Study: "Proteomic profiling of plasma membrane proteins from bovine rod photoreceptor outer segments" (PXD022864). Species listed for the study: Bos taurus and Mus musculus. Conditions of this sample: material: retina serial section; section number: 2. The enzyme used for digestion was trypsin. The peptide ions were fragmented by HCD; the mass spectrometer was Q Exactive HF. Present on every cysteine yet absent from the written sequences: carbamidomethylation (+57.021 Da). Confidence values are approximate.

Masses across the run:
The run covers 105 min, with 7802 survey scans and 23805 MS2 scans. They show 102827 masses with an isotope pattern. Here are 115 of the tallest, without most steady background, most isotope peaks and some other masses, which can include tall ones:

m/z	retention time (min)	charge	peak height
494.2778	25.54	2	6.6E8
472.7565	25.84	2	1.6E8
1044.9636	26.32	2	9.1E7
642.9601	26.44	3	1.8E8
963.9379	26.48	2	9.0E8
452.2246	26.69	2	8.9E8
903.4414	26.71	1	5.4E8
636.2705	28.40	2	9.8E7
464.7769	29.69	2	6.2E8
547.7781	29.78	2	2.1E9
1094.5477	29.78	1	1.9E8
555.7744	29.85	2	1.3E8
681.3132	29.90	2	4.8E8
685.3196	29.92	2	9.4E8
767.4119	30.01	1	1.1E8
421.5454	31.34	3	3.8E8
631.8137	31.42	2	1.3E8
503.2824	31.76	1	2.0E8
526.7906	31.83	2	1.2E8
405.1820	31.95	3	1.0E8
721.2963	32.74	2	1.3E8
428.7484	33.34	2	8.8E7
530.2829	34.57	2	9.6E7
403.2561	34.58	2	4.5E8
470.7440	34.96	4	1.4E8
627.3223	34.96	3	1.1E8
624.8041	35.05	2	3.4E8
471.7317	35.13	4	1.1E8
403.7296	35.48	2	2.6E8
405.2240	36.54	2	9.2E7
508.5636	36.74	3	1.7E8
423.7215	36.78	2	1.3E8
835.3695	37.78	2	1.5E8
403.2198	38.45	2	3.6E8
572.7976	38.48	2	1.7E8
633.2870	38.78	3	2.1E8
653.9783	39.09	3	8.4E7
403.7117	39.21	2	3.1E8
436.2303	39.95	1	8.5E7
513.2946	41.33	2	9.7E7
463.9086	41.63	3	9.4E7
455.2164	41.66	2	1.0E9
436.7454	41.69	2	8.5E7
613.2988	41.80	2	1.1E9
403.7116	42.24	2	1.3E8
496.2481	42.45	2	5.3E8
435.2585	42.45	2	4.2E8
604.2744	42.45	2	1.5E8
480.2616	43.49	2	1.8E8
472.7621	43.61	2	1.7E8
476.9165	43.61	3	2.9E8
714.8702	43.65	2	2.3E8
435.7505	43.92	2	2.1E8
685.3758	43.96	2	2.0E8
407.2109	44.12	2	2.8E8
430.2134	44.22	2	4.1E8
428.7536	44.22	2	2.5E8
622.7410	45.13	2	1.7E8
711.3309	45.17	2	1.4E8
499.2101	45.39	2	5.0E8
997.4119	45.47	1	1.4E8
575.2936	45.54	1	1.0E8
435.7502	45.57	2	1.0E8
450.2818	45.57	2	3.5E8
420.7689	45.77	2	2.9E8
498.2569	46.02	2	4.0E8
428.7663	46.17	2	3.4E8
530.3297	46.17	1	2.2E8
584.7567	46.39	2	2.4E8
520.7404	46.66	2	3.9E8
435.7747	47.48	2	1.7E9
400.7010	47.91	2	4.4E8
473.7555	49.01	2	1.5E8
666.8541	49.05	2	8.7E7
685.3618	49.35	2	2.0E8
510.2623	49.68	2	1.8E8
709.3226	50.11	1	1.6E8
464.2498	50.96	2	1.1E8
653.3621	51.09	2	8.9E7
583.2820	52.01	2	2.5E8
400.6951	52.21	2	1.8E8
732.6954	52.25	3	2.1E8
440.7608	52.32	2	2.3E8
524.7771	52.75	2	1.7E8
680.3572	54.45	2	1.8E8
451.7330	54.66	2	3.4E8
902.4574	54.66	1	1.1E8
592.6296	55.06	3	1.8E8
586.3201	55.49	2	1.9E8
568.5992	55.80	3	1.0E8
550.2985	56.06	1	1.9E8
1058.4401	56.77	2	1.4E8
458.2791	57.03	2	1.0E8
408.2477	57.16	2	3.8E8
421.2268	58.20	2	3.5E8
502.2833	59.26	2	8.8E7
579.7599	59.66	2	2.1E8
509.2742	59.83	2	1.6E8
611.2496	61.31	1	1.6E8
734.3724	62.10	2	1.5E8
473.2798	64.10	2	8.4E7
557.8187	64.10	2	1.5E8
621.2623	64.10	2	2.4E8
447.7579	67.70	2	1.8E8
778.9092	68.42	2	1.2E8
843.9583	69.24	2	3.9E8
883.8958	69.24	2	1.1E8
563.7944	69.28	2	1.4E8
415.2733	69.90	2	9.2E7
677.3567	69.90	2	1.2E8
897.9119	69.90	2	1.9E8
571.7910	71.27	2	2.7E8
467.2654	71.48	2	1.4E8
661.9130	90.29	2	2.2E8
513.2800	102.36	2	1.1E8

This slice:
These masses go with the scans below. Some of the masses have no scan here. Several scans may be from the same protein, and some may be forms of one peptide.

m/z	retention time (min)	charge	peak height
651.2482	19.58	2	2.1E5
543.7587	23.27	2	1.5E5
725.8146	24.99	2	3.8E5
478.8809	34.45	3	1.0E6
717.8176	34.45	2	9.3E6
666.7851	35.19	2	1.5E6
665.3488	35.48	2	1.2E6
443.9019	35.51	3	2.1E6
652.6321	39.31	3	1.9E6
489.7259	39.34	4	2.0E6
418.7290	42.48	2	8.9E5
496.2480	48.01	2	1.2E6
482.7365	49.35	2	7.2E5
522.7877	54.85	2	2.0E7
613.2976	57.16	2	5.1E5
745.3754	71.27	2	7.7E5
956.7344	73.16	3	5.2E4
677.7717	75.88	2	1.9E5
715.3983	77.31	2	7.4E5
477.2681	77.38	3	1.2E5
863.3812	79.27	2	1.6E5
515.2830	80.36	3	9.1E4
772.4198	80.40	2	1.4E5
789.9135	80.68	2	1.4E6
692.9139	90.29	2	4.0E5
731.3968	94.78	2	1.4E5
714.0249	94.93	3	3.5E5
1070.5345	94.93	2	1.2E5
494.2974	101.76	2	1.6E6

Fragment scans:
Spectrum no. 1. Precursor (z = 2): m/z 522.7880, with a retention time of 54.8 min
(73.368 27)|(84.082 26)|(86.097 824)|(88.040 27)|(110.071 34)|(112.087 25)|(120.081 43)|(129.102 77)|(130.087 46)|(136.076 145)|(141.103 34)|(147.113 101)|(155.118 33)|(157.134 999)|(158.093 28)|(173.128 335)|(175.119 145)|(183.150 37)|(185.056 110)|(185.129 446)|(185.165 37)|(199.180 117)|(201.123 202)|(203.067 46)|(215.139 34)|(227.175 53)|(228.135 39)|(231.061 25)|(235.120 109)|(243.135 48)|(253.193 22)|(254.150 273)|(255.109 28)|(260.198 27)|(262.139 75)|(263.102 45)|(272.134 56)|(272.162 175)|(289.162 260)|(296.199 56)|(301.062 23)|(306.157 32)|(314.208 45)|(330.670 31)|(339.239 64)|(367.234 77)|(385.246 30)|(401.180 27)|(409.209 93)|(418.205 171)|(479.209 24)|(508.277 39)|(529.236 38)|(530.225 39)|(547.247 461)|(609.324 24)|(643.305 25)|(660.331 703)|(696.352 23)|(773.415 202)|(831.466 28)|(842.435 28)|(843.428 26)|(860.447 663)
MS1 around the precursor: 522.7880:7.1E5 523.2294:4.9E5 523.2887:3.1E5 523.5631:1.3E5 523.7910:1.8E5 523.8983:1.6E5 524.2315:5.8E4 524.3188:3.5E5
Assignments: 86.097 (immonium L/I) | 112.087 (immonium R-17) | 157.134 (a2) | 158.093 (y1-17) | 173.128 (int. LS-28) | 175.119 (y1) | 185.129 (b2) | 199.180 (int. LL-28) | 201.123 (int. LS) | 215.139 (int. LE-28) | 227.175 (int. LL) | 243.135 (int. LE) | 254.150 (b3-18) | 272.134 (y2-17) | 272.162 (b3) | 289.162 (y2) | 296.199 (int. LSL-18) | 314.208 (int. LSL) | 330.670 (y5^2+) | 367.234 (b4-18) | 385.246 (b4) | 401.180 (y3-17) | 418.205 (y3) | 529.236 (y4-18) | 530.225 (y4-17) | 547.247 (y4) | 643.305 (y5-17) | 660.331 (y5) | 773.415 (y6) | 842.435 (y7-18) | 843.428 (y7-17) | 860.447 (y7)
Top hit: ALSLLEENR, 0.99
Protein: Retinal-specific phospholipid-transporting ATPase ABCA4 (Abca4, O35600)

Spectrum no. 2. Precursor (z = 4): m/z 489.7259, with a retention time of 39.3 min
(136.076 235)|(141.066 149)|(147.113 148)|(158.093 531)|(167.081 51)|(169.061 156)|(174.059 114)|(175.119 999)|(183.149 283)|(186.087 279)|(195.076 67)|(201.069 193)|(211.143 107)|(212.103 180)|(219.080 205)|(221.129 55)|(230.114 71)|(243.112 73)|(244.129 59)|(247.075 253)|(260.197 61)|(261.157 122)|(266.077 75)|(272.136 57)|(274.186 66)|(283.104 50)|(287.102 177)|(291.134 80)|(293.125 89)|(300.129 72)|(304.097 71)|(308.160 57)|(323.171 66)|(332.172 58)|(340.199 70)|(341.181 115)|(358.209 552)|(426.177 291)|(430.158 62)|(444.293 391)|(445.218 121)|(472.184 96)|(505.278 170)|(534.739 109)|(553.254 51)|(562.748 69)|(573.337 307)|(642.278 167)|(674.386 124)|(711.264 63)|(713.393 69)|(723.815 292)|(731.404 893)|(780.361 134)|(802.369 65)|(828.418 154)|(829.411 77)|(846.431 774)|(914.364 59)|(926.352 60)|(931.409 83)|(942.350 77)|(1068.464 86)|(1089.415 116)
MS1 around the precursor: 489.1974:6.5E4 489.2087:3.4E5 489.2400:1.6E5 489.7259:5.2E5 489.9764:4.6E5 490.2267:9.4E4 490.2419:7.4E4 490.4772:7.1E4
Assignments: 136.076 (immonium Y) | 147.113 (y1) | 158.093 (a2) | 169.061 (b2-17) | 186.087 (b2) | 244.129 (y2-17) | 261.157 (y2) | 272.136 (a3) | 283.104 (b3-17) | 300.129 (b3) | 340.199 (y3-18) | 341.181 (y3-17) | 358.209 (y3) | 505.278 (y4) | 534.739 (y8^2+) | 642.278 (y10^2+) | 723.815 (y11^2+) | 780.361 (y12^2+) | 802.369 (y6) | 931.409 (y7) | 1068.464 (y8)
Top hit: NANPLYSQHECHFPNK, 0.99
Protein: Retinal-specific phospholipid-transporting ATPase ABCA4 (Abca4, O35600)

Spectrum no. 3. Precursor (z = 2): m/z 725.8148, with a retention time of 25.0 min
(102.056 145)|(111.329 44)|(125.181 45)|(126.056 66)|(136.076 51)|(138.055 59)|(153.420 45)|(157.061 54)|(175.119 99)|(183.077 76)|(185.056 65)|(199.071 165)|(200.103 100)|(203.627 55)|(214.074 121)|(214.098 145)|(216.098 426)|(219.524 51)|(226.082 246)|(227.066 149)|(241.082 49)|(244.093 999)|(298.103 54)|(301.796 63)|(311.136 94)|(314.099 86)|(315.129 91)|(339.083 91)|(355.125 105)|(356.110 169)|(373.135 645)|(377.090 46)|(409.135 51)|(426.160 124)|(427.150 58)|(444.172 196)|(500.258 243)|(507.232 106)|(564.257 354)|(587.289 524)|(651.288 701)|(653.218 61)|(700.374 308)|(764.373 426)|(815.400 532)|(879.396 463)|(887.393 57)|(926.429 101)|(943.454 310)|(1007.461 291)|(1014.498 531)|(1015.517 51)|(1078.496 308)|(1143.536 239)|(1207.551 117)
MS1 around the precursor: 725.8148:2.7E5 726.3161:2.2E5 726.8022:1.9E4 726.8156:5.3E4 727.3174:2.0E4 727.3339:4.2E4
Assignments: 102.056 (immonium E) | 175.119 (y1) | 200.103 (int. AQ) | 216.098 (a2) | 226.082 (b2-18) | 227.066 (b2-17) | 244.093 (b2) | 315.129 (int. AQD) | 355.125 (b3-18) | 356.110 (b3-17) | 373.135 (b3) | 426.160 (b4-18) | 427.150 (b4-17) | 444.172 (b4) | 500.258 (y5-64) | 507.232 (y4) | 564.257 (y5) | 587.289 (y6-64) | 651.288 (y6) | 700.374 (y7-64) | 764.373 (y7) | 815.400 (y8-64) | 879.396 (y8) | 943.454 (y9-64) | 1007.461 (y9) | 1014.498 (y10-64) | 1078.496 (y10) | 1143.536 (y11-64)
Top hit: NEEAQDLSGGM[Oxidation]QR, 0.99
Protein: Retinal-specific phospholipid-transporting ATPase ABCA4 (Abca4, O35600)

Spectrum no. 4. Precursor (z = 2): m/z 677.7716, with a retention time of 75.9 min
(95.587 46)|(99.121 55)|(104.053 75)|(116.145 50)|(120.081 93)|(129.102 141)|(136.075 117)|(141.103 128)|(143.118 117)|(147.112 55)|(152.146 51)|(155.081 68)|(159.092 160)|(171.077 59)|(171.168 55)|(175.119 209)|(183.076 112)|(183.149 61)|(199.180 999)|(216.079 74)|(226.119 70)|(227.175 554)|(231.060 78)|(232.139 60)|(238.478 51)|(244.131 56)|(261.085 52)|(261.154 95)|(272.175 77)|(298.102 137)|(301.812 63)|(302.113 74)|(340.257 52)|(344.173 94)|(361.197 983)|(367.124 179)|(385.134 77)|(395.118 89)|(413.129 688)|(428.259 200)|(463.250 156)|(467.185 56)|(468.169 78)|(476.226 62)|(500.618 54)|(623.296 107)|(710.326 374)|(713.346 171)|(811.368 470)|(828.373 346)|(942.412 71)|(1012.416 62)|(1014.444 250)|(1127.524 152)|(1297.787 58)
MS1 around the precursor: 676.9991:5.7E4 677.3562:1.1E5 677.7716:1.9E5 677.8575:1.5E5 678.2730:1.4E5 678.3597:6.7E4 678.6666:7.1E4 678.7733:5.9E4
Assignments: 104.053 (immonium M) | 120.081 (immonium F) | 155.081 (a2) | 159.092 (immonium W) | 175.119 (y1) | 183.076 (b2) | 231.060 (int. DD) | 298.102 (b3) | 302.113 (int. DW) | 344.173 (y2-17) | 361.197 (y2) | 385.134 (a4) | 395.118 (b4-18) | 413.129 (b4) | 476.226 (y3) | 623.296 (y4) | 710.326 (y5) | 811.368 (y6) | 942.412 (y7)
Top hit: [Gln->pyro-Glu]-QADDMTSFDWR, 0.99
Protein: Retinal-specific phospholipid-transporting ATPase ABCA4 (Abca4, O35600)
Apparently also in the isolation window: LIIWDSYTTNK [z=2] - 147.112 (y1) | 227.175 (b2) | 261.154 (y2) | 340.257 (b3) | 463.250 (y4) | 713.346 (y6) | 828.373 (y7) | 1014.444 (y8)

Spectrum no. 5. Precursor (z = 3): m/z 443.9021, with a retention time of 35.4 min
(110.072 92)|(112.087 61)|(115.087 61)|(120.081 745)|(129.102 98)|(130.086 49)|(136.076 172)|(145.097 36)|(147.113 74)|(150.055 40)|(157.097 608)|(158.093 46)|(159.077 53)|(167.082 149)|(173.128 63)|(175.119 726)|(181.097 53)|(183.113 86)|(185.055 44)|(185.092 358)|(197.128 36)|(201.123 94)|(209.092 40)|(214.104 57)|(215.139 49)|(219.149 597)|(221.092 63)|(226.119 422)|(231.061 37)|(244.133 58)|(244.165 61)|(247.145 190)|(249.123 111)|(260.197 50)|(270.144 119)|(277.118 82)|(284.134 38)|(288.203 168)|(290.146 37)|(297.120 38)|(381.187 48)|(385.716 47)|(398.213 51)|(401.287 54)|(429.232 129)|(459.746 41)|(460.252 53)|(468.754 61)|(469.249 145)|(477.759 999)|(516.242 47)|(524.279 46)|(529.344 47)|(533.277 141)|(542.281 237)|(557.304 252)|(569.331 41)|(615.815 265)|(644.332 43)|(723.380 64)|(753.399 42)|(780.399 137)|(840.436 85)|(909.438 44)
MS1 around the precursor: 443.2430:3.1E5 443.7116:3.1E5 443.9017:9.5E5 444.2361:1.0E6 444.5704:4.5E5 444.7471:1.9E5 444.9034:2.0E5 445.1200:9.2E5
Assignments: 112.087 (immonium R-17) | 120.081 (immonium F) | 157.097 (int. PS-28) | 158.093 (y1-17) | 167.082 (int. PS-18) | 175.119 (y1) | 185.092 (int. PS) | 219.149 (a2) | 247.145 (b2) | 249.123 (int. FE-28) | 277.118 (int. FE) | 290.146 (y2) | 385.716 (y7^2+) | 398.213 (int. PSGR) | 429.232 (y8^2+) | 460.252 (y4) | 468.754 (y9-18^2+) | 469.249 (y9-17^2+) | 477.759 (y9^2+) | 533.277 (y10-18^2+) | 542.281 (y10^2+) | 557.304 (y5) | 615.815 (y11^2+) | 753.399 (y7-17) | 840.436 (y8-17)
Top hit: VFEPSGRPAVDR, 0.99
Protein: Retinal-specific phospholipid-transporting ATPase ABCA4 (Abca4, O35600)

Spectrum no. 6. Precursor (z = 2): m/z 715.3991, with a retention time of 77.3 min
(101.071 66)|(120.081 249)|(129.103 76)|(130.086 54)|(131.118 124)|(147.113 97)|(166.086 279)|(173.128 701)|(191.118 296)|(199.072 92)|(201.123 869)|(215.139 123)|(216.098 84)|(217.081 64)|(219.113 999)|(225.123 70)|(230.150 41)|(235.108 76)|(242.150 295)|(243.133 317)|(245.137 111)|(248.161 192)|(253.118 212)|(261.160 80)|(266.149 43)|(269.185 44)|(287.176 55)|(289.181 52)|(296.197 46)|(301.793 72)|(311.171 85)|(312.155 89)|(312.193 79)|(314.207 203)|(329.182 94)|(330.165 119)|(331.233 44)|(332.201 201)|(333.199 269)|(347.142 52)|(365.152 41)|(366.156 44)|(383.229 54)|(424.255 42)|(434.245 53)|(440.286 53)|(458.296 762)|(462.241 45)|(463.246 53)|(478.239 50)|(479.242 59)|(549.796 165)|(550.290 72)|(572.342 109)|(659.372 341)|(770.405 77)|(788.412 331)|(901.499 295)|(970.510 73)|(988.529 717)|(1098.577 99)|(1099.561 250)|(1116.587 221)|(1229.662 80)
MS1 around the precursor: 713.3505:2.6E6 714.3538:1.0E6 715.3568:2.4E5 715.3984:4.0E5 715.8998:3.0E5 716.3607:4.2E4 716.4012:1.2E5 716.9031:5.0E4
Assignments: 101.071 (immonium Q) | 129.103 (y1-18) | 130.086 (y1-17) | 147.113 (y1) | 173.128 (a2) | 199.072 (int. ES-18) | 201.123 (b2) | 215.139 (int. LT) | 216.098 (int. QS) | 217.081 (int. ES) | 225.123 (int. LE-18) | 230.150 (y2-18) | 242.150 (int. IQ) | 243.133 (int. LE) | 248.161 (y2) | 296.197 (b3-18) | 311.171 (int. IQS-18) | 312.155 (int. SLE-18) | 312.193 (int. PLT) | 314.207 (b3) | 329.182 (int. IQS) | 330.165 (int. SLE) | 424.255 (b4-18) | 440.286 (y4-18) | 458.296 (y4) | 549.796 (y10-18^2+) | 550.290 (y10-17^2+) | 572.342 (y5) | 659.372 (y6) | 770.405 (y7-18) | 788.412 (y7) | 901.499 (y8) | 988.529 (y9) | 1098.577 (y10-18) | 1099.561 (y10-17) | 1116.587 (y10) | 1229.662 (y11)
Top hit: SLIQSLESNPLTK, 0.99
Protein: Retinal-specific phospholipid-transporting ATPase ABCA4 (Abca4, O35600)

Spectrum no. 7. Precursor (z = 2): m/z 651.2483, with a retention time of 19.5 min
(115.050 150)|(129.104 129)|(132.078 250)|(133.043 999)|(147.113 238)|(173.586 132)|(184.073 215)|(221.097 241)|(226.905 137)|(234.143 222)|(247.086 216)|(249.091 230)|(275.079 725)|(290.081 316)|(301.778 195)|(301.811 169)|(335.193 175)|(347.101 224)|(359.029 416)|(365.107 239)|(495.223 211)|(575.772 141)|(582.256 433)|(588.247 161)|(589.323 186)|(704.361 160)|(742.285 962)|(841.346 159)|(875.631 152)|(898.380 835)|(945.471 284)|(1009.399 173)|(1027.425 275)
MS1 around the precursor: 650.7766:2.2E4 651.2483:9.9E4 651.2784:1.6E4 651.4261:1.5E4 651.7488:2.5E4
Assignments: 115.050 (b2) | 133.043 (immonium C(cam)) | 147.113 (y1) | 234.143 (y2) | 247.086 (a3) | 275.079 (b3) | 290.081 (int. CE) | 335.193 (y3) | 347.101 (int. GCE) | 495.223 (y4) | 582.256 (y5) | 742.285 (y6) | 841.346 (y7) | 898.380 (y8) | 1009.399 (y9-18) | 1027.425 (y9)
Top hit: GGCEGVCSCTSK, 0.99
Protein: Retinal-specific phospholipid-transporting ATPase ABCA4 (Abca4, O35600)

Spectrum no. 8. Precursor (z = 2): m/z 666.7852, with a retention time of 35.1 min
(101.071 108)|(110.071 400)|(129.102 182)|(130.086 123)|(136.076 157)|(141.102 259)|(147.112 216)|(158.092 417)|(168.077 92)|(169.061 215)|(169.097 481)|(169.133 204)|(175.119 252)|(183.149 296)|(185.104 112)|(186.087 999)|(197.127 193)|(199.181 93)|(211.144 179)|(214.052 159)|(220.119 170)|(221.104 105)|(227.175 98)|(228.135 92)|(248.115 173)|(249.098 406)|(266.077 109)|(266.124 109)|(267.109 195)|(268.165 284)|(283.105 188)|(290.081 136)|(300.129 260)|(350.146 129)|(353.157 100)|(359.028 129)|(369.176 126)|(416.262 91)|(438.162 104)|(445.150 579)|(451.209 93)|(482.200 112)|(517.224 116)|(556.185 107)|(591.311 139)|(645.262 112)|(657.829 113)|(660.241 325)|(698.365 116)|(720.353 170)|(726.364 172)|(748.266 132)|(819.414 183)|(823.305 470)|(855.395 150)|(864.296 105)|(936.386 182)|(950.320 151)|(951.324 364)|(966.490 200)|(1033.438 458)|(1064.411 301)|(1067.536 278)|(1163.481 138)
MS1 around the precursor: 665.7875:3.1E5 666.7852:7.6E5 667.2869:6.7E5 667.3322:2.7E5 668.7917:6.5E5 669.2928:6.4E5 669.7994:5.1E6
Compared with scan 2, this peptide measures about 623.32 Da lighter. The peaks in common include scan 2's b2 and b3. Shifted by that mass: that scan's y8 to 445.150 (y3 here).
Assignments: 101.071 (immonium Q) | 110.071 (immonium H) | 136.076 (immonium Y) | 158.092 (a2) | 168.077 (b2-18) | 169.061 (b2-17) | 186.087 (b2) | 283.105 (b3-17) | 290.081 (y2-18) | 300.129 (b3) | 353.157 (int. SQH) | 445.150 (y3) | 482.200 (int. SQHE) | 517.224 (y8^2+) | 556.185 (y4-17) | 660.241 (y5) | 823.305 (y6) | 936.386 (y7) | 1033.438 (y8)
Top hit: NANPLYSQHEC, 0.99
Protein: Retinal-specific phospholipid-transporting ATPase ABCA4 (Abca4, O35600)

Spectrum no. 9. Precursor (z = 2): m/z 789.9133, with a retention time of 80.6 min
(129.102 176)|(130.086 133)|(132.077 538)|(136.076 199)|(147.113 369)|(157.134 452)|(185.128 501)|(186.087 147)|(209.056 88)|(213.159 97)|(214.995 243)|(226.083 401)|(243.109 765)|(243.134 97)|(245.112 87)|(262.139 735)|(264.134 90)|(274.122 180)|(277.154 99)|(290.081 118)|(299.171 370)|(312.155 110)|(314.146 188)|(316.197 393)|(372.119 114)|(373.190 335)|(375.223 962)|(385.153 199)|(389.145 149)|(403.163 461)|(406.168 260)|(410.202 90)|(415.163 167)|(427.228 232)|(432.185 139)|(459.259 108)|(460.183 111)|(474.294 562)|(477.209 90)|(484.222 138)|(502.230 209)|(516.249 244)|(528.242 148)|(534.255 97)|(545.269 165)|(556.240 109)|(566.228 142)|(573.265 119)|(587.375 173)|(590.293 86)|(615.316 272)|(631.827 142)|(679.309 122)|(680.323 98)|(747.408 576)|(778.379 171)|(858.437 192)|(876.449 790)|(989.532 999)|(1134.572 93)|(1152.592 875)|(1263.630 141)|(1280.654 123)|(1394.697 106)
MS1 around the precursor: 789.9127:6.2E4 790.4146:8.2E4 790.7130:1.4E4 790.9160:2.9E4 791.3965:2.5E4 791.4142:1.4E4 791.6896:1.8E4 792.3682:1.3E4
Assignments: 129.102 (y1-18) | 130.086 (y1-17) | 136.076 (immonium Y) | 147.113 (y1) | 157.134 (a2) | 185.128 (b2) | 186.087 (int. AN) | 213.159 (int. LV) | 243.109 (int. NQ) | 243.134 (int. LE) | 245.112 (y2-17) | 262.139 (y2) | 274.122 (int. CL) | 277.154 (int. YL) | 290.081 (int. EC) | 299.171 (b3) | 314.146 (int. ANQ) | 373.190 (int. CLV) | 375.223 (y3) | 385.153 (int. LEC-18) | 403.163 (int. LEC) | 410.202 (b4-17) | 427.228 (b4) | 474.294 (y4) | 477.209 (int. ANQY) | 502.230 (int. ECLV) | 516.249 (int. LECL) | 534.255 (int. QYLE) | 566.228 (int. YLEC) | 573.265 (b5-17) | 587.375 (y5) | 590.293 (b5) | 631.827 (y10-18^2+) | 747.408 (y6) | 858.437 (y7-18) | 876.449 (y7) | 989.532 (y8) | 1152.592 (y9) | 1263.630 (y10-17) | 1280.654 (y10) | 1394.697 (y11)
Top hit: LANQYLECLVLDK, 0.99
Protein: Retinal-specific phospholipid-transporting ATPase ABCA4 (Abca4, O35600)

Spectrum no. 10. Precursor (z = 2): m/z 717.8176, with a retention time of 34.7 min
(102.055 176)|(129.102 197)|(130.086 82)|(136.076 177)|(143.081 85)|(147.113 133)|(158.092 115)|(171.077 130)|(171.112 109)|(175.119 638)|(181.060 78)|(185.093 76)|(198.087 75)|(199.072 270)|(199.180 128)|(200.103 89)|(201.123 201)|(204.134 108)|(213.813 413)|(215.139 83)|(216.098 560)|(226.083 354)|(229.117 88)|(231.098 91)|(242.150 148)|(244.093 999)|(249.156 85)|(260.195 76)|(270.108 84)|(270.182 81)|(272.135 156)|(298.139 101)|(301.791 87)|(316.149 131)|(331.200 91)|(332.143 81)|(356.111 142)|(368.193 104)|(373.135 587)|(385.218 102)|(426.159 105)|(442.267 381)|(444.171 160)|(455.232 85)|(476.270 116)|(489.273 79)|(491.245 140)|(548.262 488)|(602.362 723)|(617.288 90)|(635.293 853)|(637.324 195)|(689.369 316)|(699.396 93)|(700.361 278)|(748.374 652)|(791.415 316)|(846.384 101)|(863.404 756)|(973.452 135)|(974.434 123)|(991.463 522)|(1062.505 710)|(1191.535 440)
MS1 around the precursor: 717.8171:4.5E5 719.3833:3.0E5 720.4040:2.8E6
Relative to scan 3, the neutral mass is about 15.99 Da lighter. Recurring here: scan 3's b2, b3, b4 and y1. Shifted by that mass: scan 3's y4 to 491.245, y5 to 548.262, y6 to 635.293, y7 to 748.374, y8 to 863.404.
Assignments: 102.055 (immonium E) | 158.092 (y1-17) | 175.119 (y1) | 200.103 (int. AQ) | 201.123 (int. LS) | 216.098 (a2) | 226.083 (b2-18) | 229.117 (int. DL) | 244.093 (b2) | 298.139 (int. DLS-18) | 316.149 (int. DLS) | 356.111 (b3-17) | 373.135 (b3) | 426.159 (b4-18) | 444.171 (b4) | 491.245 (y4) | 548.262 (y5) | 617.288 (y6-18) | 635.293 (y6) | 748.374 (y7) | 846.384 (y8-17) | 863.404 (y8) | 973.452 (y9-18) | 974.434 (y9-17) | 991.463 (y9) | 1062.505 (y10) | 1191.535 (y11)
Top hit: NEEAQDLSGGMQR, 0.99
Protein: Retinal-specific phospholipid-transporting ATPase ABCA4 (Abca4, O35600)

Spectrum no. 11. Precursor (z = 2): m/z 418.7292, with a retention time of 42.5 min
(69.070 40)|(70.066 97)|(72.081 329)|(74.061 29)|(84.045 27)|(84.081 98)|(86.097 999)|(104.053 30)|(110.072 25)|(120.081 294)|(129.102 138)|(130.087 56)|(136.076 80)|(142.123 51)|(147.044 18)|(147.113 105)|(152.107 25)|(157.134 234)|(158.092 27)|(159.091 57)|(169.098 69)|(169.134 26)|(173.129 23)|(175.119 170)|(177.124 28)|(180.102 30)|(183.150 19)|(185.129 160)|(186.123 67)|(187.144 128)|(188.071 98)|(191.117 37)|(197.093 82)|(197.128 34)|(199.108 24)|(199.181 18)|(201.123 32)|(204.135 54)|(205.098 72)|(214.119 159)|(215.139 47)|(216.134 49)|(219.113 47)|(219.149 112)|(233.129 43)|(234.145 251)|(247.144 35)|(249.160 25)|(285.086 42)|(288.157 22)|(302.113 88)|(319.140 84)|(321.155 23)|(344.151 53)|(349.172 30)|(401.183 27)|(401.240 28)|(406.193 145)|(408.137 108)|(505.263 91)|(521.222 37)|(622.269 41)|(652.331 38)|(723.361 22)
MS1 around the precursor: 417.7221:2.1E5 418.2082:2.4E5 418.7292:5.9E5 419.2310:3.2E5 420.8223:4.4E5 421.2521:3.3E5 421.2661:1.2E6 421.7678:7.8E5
Assignments: 72.081 (immonium V) | 84.081 (immonium K-17) | 86.097 (immonium L/I) | 120.081 (immonium F) | 129.102 (y1-18) | 130.087 (y1-17) | 147.113 (y1) | 157.134 (a2) | 185.129 (b2) | 191.117 (int. AF-28) | 216.134 (y2-18) | 219.113 (int. AF) | 219.149 (int. FV-28) | 234.145 (y2) | 247.144 (int. FV) | 349.172 (y3) | 406.193 (y4) | 505.263 (y5) | 652.331 (y6) | 723.361 (y7)
Top hit: IAFVGDSK, 0.99
Protein: Retinal-specific phospholipid-transporting ATPase ABCA4 (Abca4, O35600)

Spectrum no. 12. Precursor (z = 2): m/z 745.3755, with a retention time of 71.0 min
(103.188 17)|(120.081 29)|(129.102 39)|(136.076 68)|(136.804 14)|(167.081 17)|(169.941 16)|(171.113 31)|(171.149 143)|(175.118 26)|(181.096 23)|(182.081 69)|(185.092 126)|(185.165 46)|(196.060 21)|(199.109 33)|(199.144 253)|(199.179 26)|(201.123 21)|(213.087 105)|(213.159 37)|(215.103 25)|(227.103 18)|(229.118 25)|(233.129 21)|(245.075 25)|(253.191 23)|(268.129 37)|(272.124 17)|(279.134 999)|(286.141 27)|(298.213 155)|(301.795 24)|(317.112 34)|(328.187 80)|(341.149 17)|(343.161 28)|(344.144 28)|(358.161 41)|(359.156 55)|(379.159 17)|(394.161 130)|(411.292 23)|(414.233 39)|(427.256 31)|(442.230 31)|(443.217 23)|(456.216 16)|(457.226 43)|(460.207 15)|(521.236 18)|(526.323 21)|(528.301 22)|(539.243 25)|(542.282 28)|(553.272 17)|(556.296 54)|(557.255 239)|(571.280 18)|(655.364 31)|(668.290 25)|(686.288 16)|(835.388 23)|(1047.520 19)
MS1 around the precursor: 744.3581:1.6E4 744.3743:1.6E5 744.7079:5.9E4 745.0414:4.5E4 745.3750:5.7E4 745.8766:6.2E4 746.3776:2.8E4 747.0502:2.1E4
Assignments: 136.076 (immonium Y) | 171.113 (int. PT-28) | 171.149 (a2) | 181.096 (int. PT-18) | 182.081 (y1) | 185.092 (int. DP-28) | 185.165 (int. VL-28) | 199.109 (int. PT) | 199.144 (b2) | 201.123 (int. LD-28) | 213.087 (int. DP) | 213.159 (int. VL) | 215.103 (int. VD) | 227.103 (int. EP) | 229.118 (int. LD) | 245.075 (int. DE) | 268.129 (int. PTS-18) | 272.124 (int. GVD) | 279.134 (y2) | 286.141 (int. PTS) | 298.213 (b3) | 328.187 (int. VLD) | 343.161 (int. PTSG) | 358.161 (int. LDE) | 359.156 (int. SGVD) | 394.161 (y3) | 411.292 (b4) | 427.256 (int. VVLD) | 442.230 (int. PTSGV) | 457.226 (int. VLDE) | 526.323 (b5) | 557.255 (int. PTSGVD) | 655.364 (b6) | 835.388 (y8)
Top hit: VVVLDEPTSGVDPY, 0.99
Protein: Retinal-specific phospholipid-transporting ATPase ABCA4 (Abca4, O35600)

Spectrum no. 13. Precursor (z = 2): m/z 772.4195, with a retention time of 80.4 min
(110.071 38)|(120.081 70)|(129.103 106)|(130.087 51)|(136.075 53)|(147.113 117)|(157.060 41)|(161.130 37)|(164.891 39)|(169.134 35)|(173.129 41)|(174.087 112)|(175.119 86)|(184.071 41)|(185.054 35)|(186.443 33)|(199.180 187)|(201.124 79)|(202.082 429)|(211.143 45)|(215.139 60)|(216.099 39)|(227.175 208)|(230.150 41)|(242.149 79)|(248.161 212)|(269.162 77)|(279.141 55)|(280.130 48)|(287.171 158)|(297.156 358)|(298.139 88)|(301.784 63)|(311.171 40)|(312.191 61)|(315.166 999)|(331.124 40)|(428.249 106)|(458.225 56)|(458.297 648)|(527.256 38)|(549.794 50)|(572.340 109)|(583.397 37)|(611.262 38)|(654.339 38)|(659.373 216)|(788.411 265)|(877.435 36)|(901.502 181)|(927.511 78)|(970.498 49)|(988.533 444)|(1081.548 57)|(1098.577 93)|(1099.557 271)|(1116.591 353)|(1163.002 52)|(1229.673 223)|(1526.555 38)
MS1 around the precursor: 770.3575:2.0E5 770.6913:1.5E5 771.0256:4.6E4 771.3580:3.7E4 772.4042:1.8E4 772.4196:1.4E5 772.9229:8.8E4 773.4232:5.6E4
Relative to scan 6, this peptide measures about 114.04 Da heavier. Shared peaks include that scan's y4, y5, y6, y7, y8, y9, y10 and y11. Shifted by that mass: scan 6's b2 to 315.166 (b3 here), b3 to 428.249 (b4 here).
Assignments: 129.103 (y1-18) | 130.087 (y1-17) | 147.113 (y1) | 173.129 (int. SL-28) | 174.087 (a2) | 184.071 (b2-18) | 185.054 (b2-17) | 199.180 (int. LI-28) | 201.124 (int. SL) | 202.082 (b2) | 211.143 (int. PL) | 215.139 (int. LT) | 216.099 (int. QS) | 227.175 (int. LI) | 230.150 (y2-18) | 242.149 (int. IQ) | 248.161 (y2) | 287.171 (a3) | 297.156 (b3-18) | 298.139 (b3-17) | 312.191 (int. PLT) | 315.166 (b3) | 331.124 (int. ESN) | 428.249 (b4) | 458.225 (int. QSLE) | 458.297 (y4) | 549.794 (y10-18^2+) | 572.340 (y5) | 659.373 (y6) | 788.411 (y7) | 901.502 (y8) | 988.533 (y9) | 1098.577 (y10-18) | 1099.557 (y10-17) | 1116.591 (y10) | 1229.673 (y11)
Top hit: NSLIQSLESNPLTK, 0.99
Protein: Retinal-specific phospholipid-transporting ATPase ABCA4 (Abca4, O35600)

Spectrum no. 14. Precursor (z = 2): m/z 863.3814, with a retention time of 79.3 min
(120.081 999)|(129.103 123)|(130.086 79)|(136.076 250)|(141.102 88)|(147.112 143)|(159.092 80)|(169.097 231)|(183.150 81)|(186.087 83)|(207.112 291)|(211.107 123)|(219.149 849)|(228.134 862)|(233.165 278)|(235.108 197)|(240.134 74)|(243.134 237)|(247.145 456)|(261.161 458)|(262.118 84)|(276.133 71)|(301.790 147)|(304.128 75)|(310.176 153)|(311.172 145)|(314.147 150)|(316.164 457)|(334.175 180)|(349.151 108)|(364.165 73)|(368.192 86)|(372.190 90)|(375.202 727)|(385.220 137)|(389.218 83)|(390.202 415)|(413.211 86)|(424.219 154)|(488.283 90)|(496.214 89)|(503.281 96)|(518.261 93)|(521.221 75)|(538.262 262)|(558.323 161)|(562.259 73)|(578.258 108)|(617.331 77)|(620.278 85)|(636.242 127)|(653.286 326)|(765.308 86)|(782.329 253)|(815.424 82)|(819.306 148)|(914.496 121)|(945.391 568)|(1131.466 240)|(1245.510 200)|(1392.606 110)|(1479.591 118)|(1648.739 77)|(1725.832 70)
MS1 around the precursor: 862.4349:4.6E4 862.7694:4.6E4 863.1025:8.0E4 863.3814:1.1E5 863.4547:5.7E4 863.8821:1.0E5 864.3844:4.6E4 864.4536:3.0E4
Assignments: 120.081 (immonium F) | 129.103 (y1-18) | 130.086 (y1-17) | 136.076 (immonium Y) | 147.112 (y1) | 159.092 (immonium W) | 207.112 (int. FS-28) | 219.149 (a2) | 235.108 (int. FS) | 247.145 (b2) | 262.118 (int. FN) | 310.176 (y2) | 316.164 (b3-18) | 334.175 (b3) | 349.151 (int. SFN) | 424.219 (y3) | 538.262 (y4) | 578.258 (b5-17) | 653.286 (y5) | 765.308 (y6-17) | 782.329 (y6) | 945.391 (y7) | 1131.466 (y8) | 1245.510 (y9) | 1392.606 (y10) | 1479.591 (y11)
Top hit: VFSFNWYEDNNYK, 0.99
Protein: Retinal-specific phospholipid-transporting ATPase ABCA4 (Abca4, O35600)

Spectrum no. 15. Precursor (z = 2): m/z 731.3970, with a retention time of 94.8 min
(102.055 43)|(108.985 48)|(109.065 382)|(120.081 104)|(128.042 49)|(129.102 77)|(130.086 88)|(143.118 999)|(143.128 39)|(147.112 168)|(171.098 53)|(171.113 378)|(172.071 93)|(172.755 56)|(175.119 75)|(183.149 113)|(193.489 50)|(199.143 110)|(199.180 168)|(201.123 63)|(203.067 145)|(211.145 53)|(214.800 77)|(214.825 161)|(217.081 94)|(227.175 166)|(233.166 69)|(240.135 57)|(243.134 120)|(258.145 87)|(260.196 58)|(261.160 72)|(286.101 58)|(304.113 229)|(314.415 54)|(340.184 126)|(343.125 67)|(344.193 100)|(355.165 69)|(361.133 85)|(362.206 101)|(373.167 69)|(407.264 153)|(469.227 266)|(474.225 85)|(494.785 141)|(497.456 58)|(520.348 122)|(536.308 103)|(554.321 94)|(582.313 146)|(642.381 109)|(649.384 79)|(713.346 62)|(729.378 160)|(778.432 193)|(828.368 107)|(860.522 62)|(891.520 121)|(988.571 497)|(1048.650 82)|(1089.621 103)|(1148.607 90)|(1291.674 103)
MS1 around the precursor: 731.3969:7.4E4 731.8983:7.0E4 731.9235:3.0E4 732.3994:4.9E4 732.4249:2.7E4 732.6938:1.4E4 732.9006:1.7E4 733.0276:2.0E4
Assignments: 102.055 (immonium E) | 120.081 (immonium F) | 129.102 (y1-18) | 130.086 (y1-17) | 143.118 (a2) | 147.112 (y1) | 171.113 (b2) | 183.149 (int. PL-28) | 201.123 (int. IS) | 203.067 (int. SD) | 211.145 (int. PL) | 217.081 (int. DT) | 233.166 (int. IF-28) | 240.135 (b3-18) | 243.134 (int. LE) | 258.145 (b3) | 260.196 (y2) | 261.160 (int. IF) | 286.101 (int. SDT-18) | 304.113 (int. SDT) | 340.184 (int. PLE) | 355.165 (b4-18) | 373.167 (b4) | 407.264 (y3) | 469.227 (int. PLEE) | 474.225 (b5) | 494.785 (y8^2+) | 520.348 (y4) | 536.308 (y9-18^2+) | 582.313 (int. PLEEI) | 649.384 (y5) | 729.378 (int. PLEEIF) | 778.432 (y6) | 891.520 (y7) | 988.571 (y8) | 1089.621 (y9) | 1291.674 (y11)
Top hit: GISDTPLEEIFLK, 0.99
Protein: Retinal-specific phospholipid-transporting ATPase ABCA4 (Abca4, O35600)

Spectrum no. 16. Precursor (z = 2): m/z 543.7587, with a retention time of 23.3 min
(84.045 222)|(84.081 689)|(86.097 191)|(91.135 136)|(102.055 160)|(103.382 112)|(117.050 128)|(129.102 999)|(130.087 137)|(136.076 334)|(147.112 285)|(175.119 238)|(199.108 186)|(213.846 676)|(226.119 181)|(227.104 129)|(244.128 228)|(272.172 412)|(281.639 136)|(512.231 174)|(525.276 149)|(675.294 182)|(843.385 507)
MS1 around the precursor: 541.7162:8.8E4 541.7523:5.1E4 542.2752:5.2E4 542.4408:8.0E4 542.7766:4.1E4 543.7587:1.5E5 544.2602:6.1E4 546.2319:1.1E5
Assignments: 84.081 (immonium K-17) | 129.102 (y1-18) | 130.087 (y1-17) | 136.076 (immonium Y) | 147.112 (y1) | 226.119 (b2-18) | 227.104 (b2-17) | 244.128 (b2) | 512.231 (y4) | 675.294 (y5) | 843.385 (y7)
Top hit: KDPAYSYDK, 0.99
Protein: Retinal-specific phospholipid-transporting ATPase ABCA4 (Abca4, O35600)

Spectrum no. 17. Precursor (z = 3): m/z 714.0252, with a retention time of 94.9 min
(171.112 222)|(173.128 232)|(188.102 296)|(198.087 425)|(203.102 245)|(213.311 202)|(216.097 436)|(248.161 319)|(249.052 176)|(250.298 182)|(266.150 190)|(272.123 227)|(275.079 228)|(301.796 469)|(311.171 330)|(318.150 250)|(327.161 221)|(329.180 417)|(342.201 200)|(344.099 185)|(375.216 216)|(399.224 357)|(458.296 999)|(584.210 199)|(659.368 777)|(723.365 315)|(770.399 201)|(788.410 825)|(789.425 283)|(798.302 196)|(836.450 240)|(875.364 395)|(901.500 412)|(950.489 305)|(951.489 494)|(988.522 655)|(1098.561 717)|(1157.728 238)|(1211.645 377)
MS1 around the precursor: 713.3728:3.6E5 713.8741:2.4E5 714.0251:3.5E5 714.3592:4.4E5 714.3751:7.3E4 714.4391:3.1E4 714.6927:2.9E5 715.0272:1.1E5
Relative to scan 13, this peptide measures about 596.23 Da heavier. Shared peaks include that scan's y2, y4, y6, y7, y8 and y9. Shifted by that mass: scan 13's b2 to 798.302 (b7 here).
Assignments: 203.102 (b2) | 248.161 (y2) | 272.123 (b3-18) | 275.079 (int. CN) | 458.296 (y4) | 659.368 (y6) | 770.399 (y7-18) | 788.410 (y7) | 798.302 (b7) | 901.500 (y8) | 988.522 (y9) | 1098.561 (y10-18) | 1211.645 (y11-18)
Top hit: TTSFCNSLIQSLESNPLTK, 0.90
Protein: Retinal-specific phospholipid-transporting ATPase ABCA4 (Abca4, O35600)
Apparently also in the isolation window: NTLFNLSNFLDK [z=2] - 216.097 (b2) | 329.180 (b3) | 723.365 (y6) | 836.450 (y7) | 950.489 (y8)

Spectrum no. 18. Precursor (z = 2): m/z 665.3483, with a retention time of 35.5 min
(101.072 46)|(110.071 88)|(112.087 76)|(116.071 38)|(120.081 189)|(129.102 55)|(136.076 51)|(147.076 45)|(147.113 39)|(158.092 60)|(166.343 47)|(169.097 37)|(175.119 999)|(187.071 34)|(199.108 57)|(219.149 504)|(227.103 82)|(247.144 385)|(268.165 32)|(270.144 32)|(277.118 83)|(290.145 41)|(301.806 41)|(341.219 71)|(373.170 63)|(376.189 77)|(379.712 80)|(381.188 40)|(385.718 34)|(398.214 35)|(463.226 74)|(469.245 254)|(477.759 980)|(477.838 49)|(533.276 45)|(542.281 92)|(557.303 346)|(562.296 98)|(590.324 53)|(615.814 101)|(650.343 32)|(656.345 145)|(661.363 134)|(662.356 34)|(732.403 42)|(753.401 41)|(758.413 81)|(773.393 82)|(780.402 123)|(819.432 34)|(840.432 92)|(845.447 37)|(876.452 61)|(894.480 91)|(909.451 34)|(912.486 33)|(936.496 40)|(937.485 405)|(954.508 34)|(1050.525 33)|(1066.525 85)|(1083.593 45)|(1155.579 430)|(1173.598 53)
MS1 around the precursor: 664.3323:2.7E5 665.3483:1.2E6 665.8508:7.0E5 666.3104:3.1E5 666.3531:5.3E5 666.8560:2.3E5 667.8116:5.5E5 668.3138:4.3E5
The same neutral mass as scan 5, at another charge and at about the same time. The peaks in common include that scan's b2, y1, y2, y5, y7^2+, y9^2+, y10^2+ and y11^2+.
Assignments: 112.087 (immonium R-17) | 120.081 (immonium F) | 158.092 (y1-17) | 169.097 (int. PA) | 175.119 (y1) | 199.108 (int. EP-28) | 219.149 (a2) | 227.103 (int. EP) | 247.144 (b2) | 268.165 (int. PAV) | 277.118 (int. FE) | 290.145 (y2) | 376.189 (b3) | 385.718 (y7^2+) | 398.214 (int. PSGR) | 469.245 (y9-17^2+) | 477.759 (y9^2+) | 533.276 (y10-18^2+) | 542.281 (y10^2+) | 557.303 (y5) | 615.814 (y11^2+) | 656.345 (precursor-18^2+) | 753.401 (y7-17) | 773.393 (b7) | 840.432 (y8-17) | 936.496 (y9-18) | 937.485 (y9-17) | 954.508 (y9) | 1066.525 (y10-17) | 1155.579 (b11)
Top hit: VFEPSGRPAVDR, 0.99
Protein: Retinal-specific phospholipid-transporting ATPase ABCA4 (Abca4, O35600)

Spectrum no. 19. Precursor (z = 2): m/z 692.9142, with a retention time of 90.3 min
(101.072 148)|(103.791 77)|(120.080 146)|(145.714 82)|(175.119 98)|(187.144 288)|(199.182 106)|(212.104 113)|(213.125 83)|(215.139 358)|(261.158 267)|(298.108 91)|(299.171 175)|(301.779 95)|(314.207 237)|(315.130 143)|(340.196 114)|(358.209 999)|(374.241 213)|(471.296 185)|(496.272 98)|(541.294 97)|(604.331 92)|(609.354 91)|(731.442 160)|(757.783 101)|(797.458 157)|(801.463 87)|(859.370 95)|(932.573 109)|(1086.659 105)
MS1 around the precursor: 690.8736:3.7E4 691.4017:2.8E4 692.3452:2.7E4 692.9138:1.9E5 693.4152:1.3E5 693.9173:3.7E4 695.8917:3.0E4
Assignments: 101.072 (immonium Q) | 120.080 (immonium F) | 212.104 (int. PN) | 261.158 (y2) | 299.171 (b3) | 315.130 (int. GQE) | 340.196 (y3-18) | 358.209 (y3) | 374.241 (int. LIF) | 471.296 (y4) | 541.294 (b5) | 731.442 (y6) | 801.463 (b7) | 1086.659 (y9)
Top hit: IGQELIFLLPNK, 0.99
Protein: Retinal-specific phospholipid-transporting ATPase ABCA4 (Abca4, O35600)

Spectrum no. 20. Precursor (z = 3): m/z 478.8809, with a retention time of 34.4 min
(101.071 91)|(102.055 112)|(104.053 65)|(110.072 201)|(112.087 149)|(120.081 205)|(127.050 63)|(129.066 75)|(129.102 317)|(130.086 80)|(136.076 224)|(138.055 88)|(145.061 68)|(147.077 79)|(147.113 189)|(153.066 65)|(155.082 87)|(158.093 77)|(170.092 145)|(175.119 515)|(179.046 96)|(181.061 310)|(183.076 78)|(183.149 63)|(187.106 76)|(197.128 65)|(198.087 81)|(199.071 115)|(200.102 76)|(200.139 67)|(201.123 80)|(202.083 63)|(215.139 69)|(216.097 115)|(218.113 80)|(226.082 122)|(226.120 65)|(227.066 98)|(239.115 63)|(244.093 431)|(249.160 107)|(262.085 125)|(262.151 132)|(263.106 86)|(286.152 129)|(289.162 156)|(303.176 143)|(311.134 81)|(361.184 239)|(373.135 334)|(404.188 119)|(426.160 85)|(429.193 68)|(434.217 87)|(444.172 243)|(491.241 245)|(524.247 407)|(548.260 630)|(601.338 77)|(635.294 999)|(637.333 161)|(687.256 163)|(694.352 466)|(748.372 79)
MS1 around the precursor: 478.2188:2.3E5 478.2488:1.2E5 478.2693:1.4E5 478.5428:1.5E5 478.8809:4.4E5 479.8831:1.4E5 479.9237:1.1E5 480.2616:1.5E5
The same neutral mass as scan 10, in a different charge state and at about the same time. The peaks in common include that scan's b2, b3, b4, y1, y4, y5, y6 and y7.
Assignments: 101.071 (immonium Q) | 102.055 (immonium E) | 104.053 (immonium M) | 112.087 (immonium R-17) | 127.050 (int. SG-18) | 145.061 (int. SG) | 158.093 (y1-17) | 175.119 (y1) | 200.102 (int. AQ) | 201.123 (int. LS) | 202.083 (int. SGG) | 216.097 (a2) | 226.082 (b2-18) | 227.066 (b2-17) | 244.093 (b2) | 286.152 (y2-17) | 303.176 (y2) | 373.135 (b3) | 426.160 (b4-18) | 434.217 (y3) | 444.172 (b4) | 491.241 (y4) | 548.260 (y5) | 635.294 (y6) | 687.256 (b6) | 748.372 (y7)
Top hit: NEEAQDLSGGMQR, 0.99
Protein: Retinal-specific phospholipid-transporting ATPase ABCA4 (Abca4, O35600)

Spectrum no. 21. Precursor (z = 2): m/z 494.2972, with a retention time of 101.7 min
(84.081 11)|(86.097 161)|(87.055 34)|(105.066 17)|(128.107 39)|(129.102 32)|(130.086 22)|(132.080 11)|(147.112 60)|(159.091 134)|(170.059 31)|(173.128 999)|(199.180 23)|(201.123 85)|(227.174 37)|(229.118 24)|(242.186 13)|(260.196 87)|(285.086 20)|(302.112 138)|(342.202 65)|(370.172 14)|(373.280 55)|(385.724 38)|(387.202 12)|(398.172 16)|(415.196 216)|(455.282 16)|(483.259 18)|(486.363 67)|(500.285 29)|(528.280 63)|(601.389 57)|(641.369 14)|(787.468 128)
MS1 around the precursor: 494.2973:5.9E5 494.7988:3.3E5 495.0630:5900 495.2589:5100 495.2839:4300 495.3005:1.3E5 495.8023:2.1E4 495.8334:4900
Assignments: 84.081 (immonium K-17) | 86.097 (immonium L/I) | 129.102 (y1-18) | 130.086 (y1-17) | 147.112 (y1) | 159.091 (immonium W) | 173.128 (a2) | 199.180 (int. LL-28) | 201.123 (b2) | 227.174 (int. LL) | 229.118 (int. DL) | 242.186 (y2-18) | 260.196 (y2) | 302.112 (int. WD) | 342.202 (int. DLL) | 373.280 (y3) | 385.724 (y6-17^2+) | 387.202 (b3) | 415.196 (int. IWD) | 455.282 (int. DLLL) | 486.363 (y4) | 528.280 (int. IWDL) | 601.389 (y5) | 787.468 (y6)
Top hit: SIWDLLLK, 0.98
Protein: Retinal-specific phospholipid-transporting ATPase ABCA4 (Abca4, O35600) (or a close relative)

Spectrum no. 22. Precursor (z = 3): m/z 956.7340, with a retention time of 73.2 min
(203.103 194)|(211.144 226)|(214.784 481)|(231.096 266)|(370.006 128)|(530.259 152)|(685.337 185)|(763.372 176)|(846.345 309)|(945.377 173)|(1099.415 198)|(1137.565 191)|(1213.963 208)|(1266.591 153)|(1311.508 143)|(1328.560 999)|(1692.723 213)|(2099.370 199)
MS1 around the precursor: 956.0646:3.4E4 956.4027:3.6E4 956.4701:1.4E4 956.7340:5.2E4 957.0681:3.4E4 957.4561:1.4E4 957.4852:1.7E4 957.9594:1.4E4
Assignments: 203.103 (a2) | 211.144 (int. PL) | 231.096 (b2) | 685.337 (y5) | 846.345 (y14^2+) | 1311.508 (y11-17) | 1328.560 (y11)
Top hit: TEPLTEEMEDPEHPEGMNDSFFER picked at isotope +2, 0.60
Protein: Retinal-specific phospholipid-transporting ATPase ABCA4 (Abca4, O35600), if the peptide is right

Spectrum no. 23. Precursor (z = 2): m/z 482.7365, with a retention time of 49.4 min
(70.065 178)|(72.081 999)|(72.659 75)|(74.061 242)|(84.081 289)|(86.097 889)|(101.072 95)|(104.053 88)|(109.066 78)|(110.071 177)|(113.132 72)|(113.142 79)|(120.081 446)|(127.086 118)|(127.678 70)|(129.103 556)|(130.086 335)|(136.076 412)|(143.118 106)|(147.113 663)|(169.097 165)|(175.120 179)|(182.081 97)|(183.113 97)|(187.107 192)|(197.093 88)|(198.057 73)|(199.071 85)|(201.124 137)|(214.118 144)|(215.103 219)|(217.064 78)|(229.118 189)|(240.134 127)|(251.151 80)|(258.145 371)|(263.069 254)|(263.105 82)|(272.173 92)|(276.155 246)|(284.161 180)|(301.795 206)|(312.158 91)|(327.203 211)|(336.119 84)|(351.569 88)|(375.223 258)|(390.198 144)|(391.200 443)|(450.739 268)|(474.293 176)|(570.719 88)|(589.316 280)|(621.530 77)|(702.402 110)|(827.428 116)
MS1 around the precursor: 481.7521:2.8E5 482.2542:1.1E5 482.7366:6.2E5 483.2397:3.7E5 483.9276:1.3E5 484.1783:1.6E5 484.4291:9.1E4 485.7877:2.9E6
Assignments: 72.081 (immonium V) | 84.081 (immonium K-17) | 86.097 (immonium L/I) | 104.053 (immonium M) | 129.103 (y1-18) | 130.086 (y1-17) | 147.113 (y1) | 199.071 (b2-64) | 258.145 (y2-18) | 263.069 (b2) | 276.155 (y2) | 375.223 (y3) | 450.739 (precursor-64^2+) | 474.293 (y4) | 589.316 (y5) | 702.402 (y6)
Top hit: M[Oxidation]DIDVVEK, 0.99
Protein: Retinal-specific phospholipid-transporting ATPase ABCA4 (Abca4, O35600)

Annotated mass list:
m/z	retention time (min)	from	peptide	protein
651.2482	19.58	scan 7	GGCEGVCSCTSK	Abca4
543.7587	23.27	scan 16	KDPAYSYDK	Abca4
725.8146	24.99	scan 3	NEEAQDLSGGM[Oxidation]QR	Abca4
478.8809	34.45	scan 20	NEEAQDLSGGMQR	Abca4
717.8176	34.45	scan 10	NEEAQDLSGGMQR	Abca4
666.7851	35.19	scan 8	NANPLYSQHEC	Abca4
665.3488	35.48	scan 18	VFEPSGRPAVDR	Abca4
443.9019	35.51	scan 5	VFEPSGRPAVDR	Abca4
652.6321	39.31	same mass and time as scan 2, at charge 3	NANPLYSQHECHFPNK	Abca4
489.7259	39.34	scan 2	NANPLYSQHECHFPNK	Abca4
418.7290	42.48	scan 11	IAFVGDSK	Abca4
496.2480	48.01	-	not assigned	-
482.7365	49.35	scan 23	M[Oxidation]DIDVVEK	Abca4
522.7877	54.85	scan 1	ALSLLEENR	Abca4
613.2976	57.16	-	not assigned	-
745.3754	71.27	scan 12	VVVLDEPTSGVDPY	Abca4
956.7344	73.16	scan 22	TEPLTEEMEDPEHPEGMNDSFFER picked at isotope +2 (uncertain)	Abca4, if the peptide is right
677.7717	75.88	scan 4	[Gln->pyro-Glu]-QADDMTSFDWR	Abca4
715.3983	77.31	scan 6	SLIQSLESNPLTK	Abca4
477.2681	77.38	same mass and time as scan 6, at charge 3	SLIQSLESNPLTK	Abca4
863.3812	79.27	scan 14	VFSFNWYEDNNYK	Abca4
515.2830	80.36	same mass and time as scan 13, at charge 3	NSLIQSLESNPLTK	Abca4
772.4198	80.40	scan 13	NSLIQSLESNPLTK	Abca4
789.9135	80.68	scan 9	LANQYLECLVLDK	Abca4
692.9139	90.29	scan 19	IGQELIFLLPNK	Abca4
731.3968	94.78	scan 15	GISDTPLEEIFLK	Abca4
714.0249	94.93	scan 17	TTSFCNSLIQSLESNPLTK	Abca4
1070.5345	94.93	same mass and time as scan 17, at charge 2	TTSFCNSLIQSLESNPLTK	Abca4
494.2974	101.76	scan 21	SIWDLLLK	Abca4 (or a close relative)

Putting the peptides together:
- Scans 1, 2, 3, 4, 5, 6, 7, 8, 9, 10, 11, 12, 13, 14, 15, 16, 17, 18, 19, 20, 21 and 23: 19 peptides of Retinal-specific phospholipid-transporting ATPase ABCA4 (Abca4, O35600). These scans cover residues 44-59, 334-346, 356-364, 366-384, 490-500, 512-524, 538-546, 573-580, 937-948, 1056-1068, 1074-1095, 1099-1106, 1171-1182, 1225-1236 and 1263-1275 of its 2310 residues. 1 of the peptides could also come from a close relative. Scan 22 may belong here too.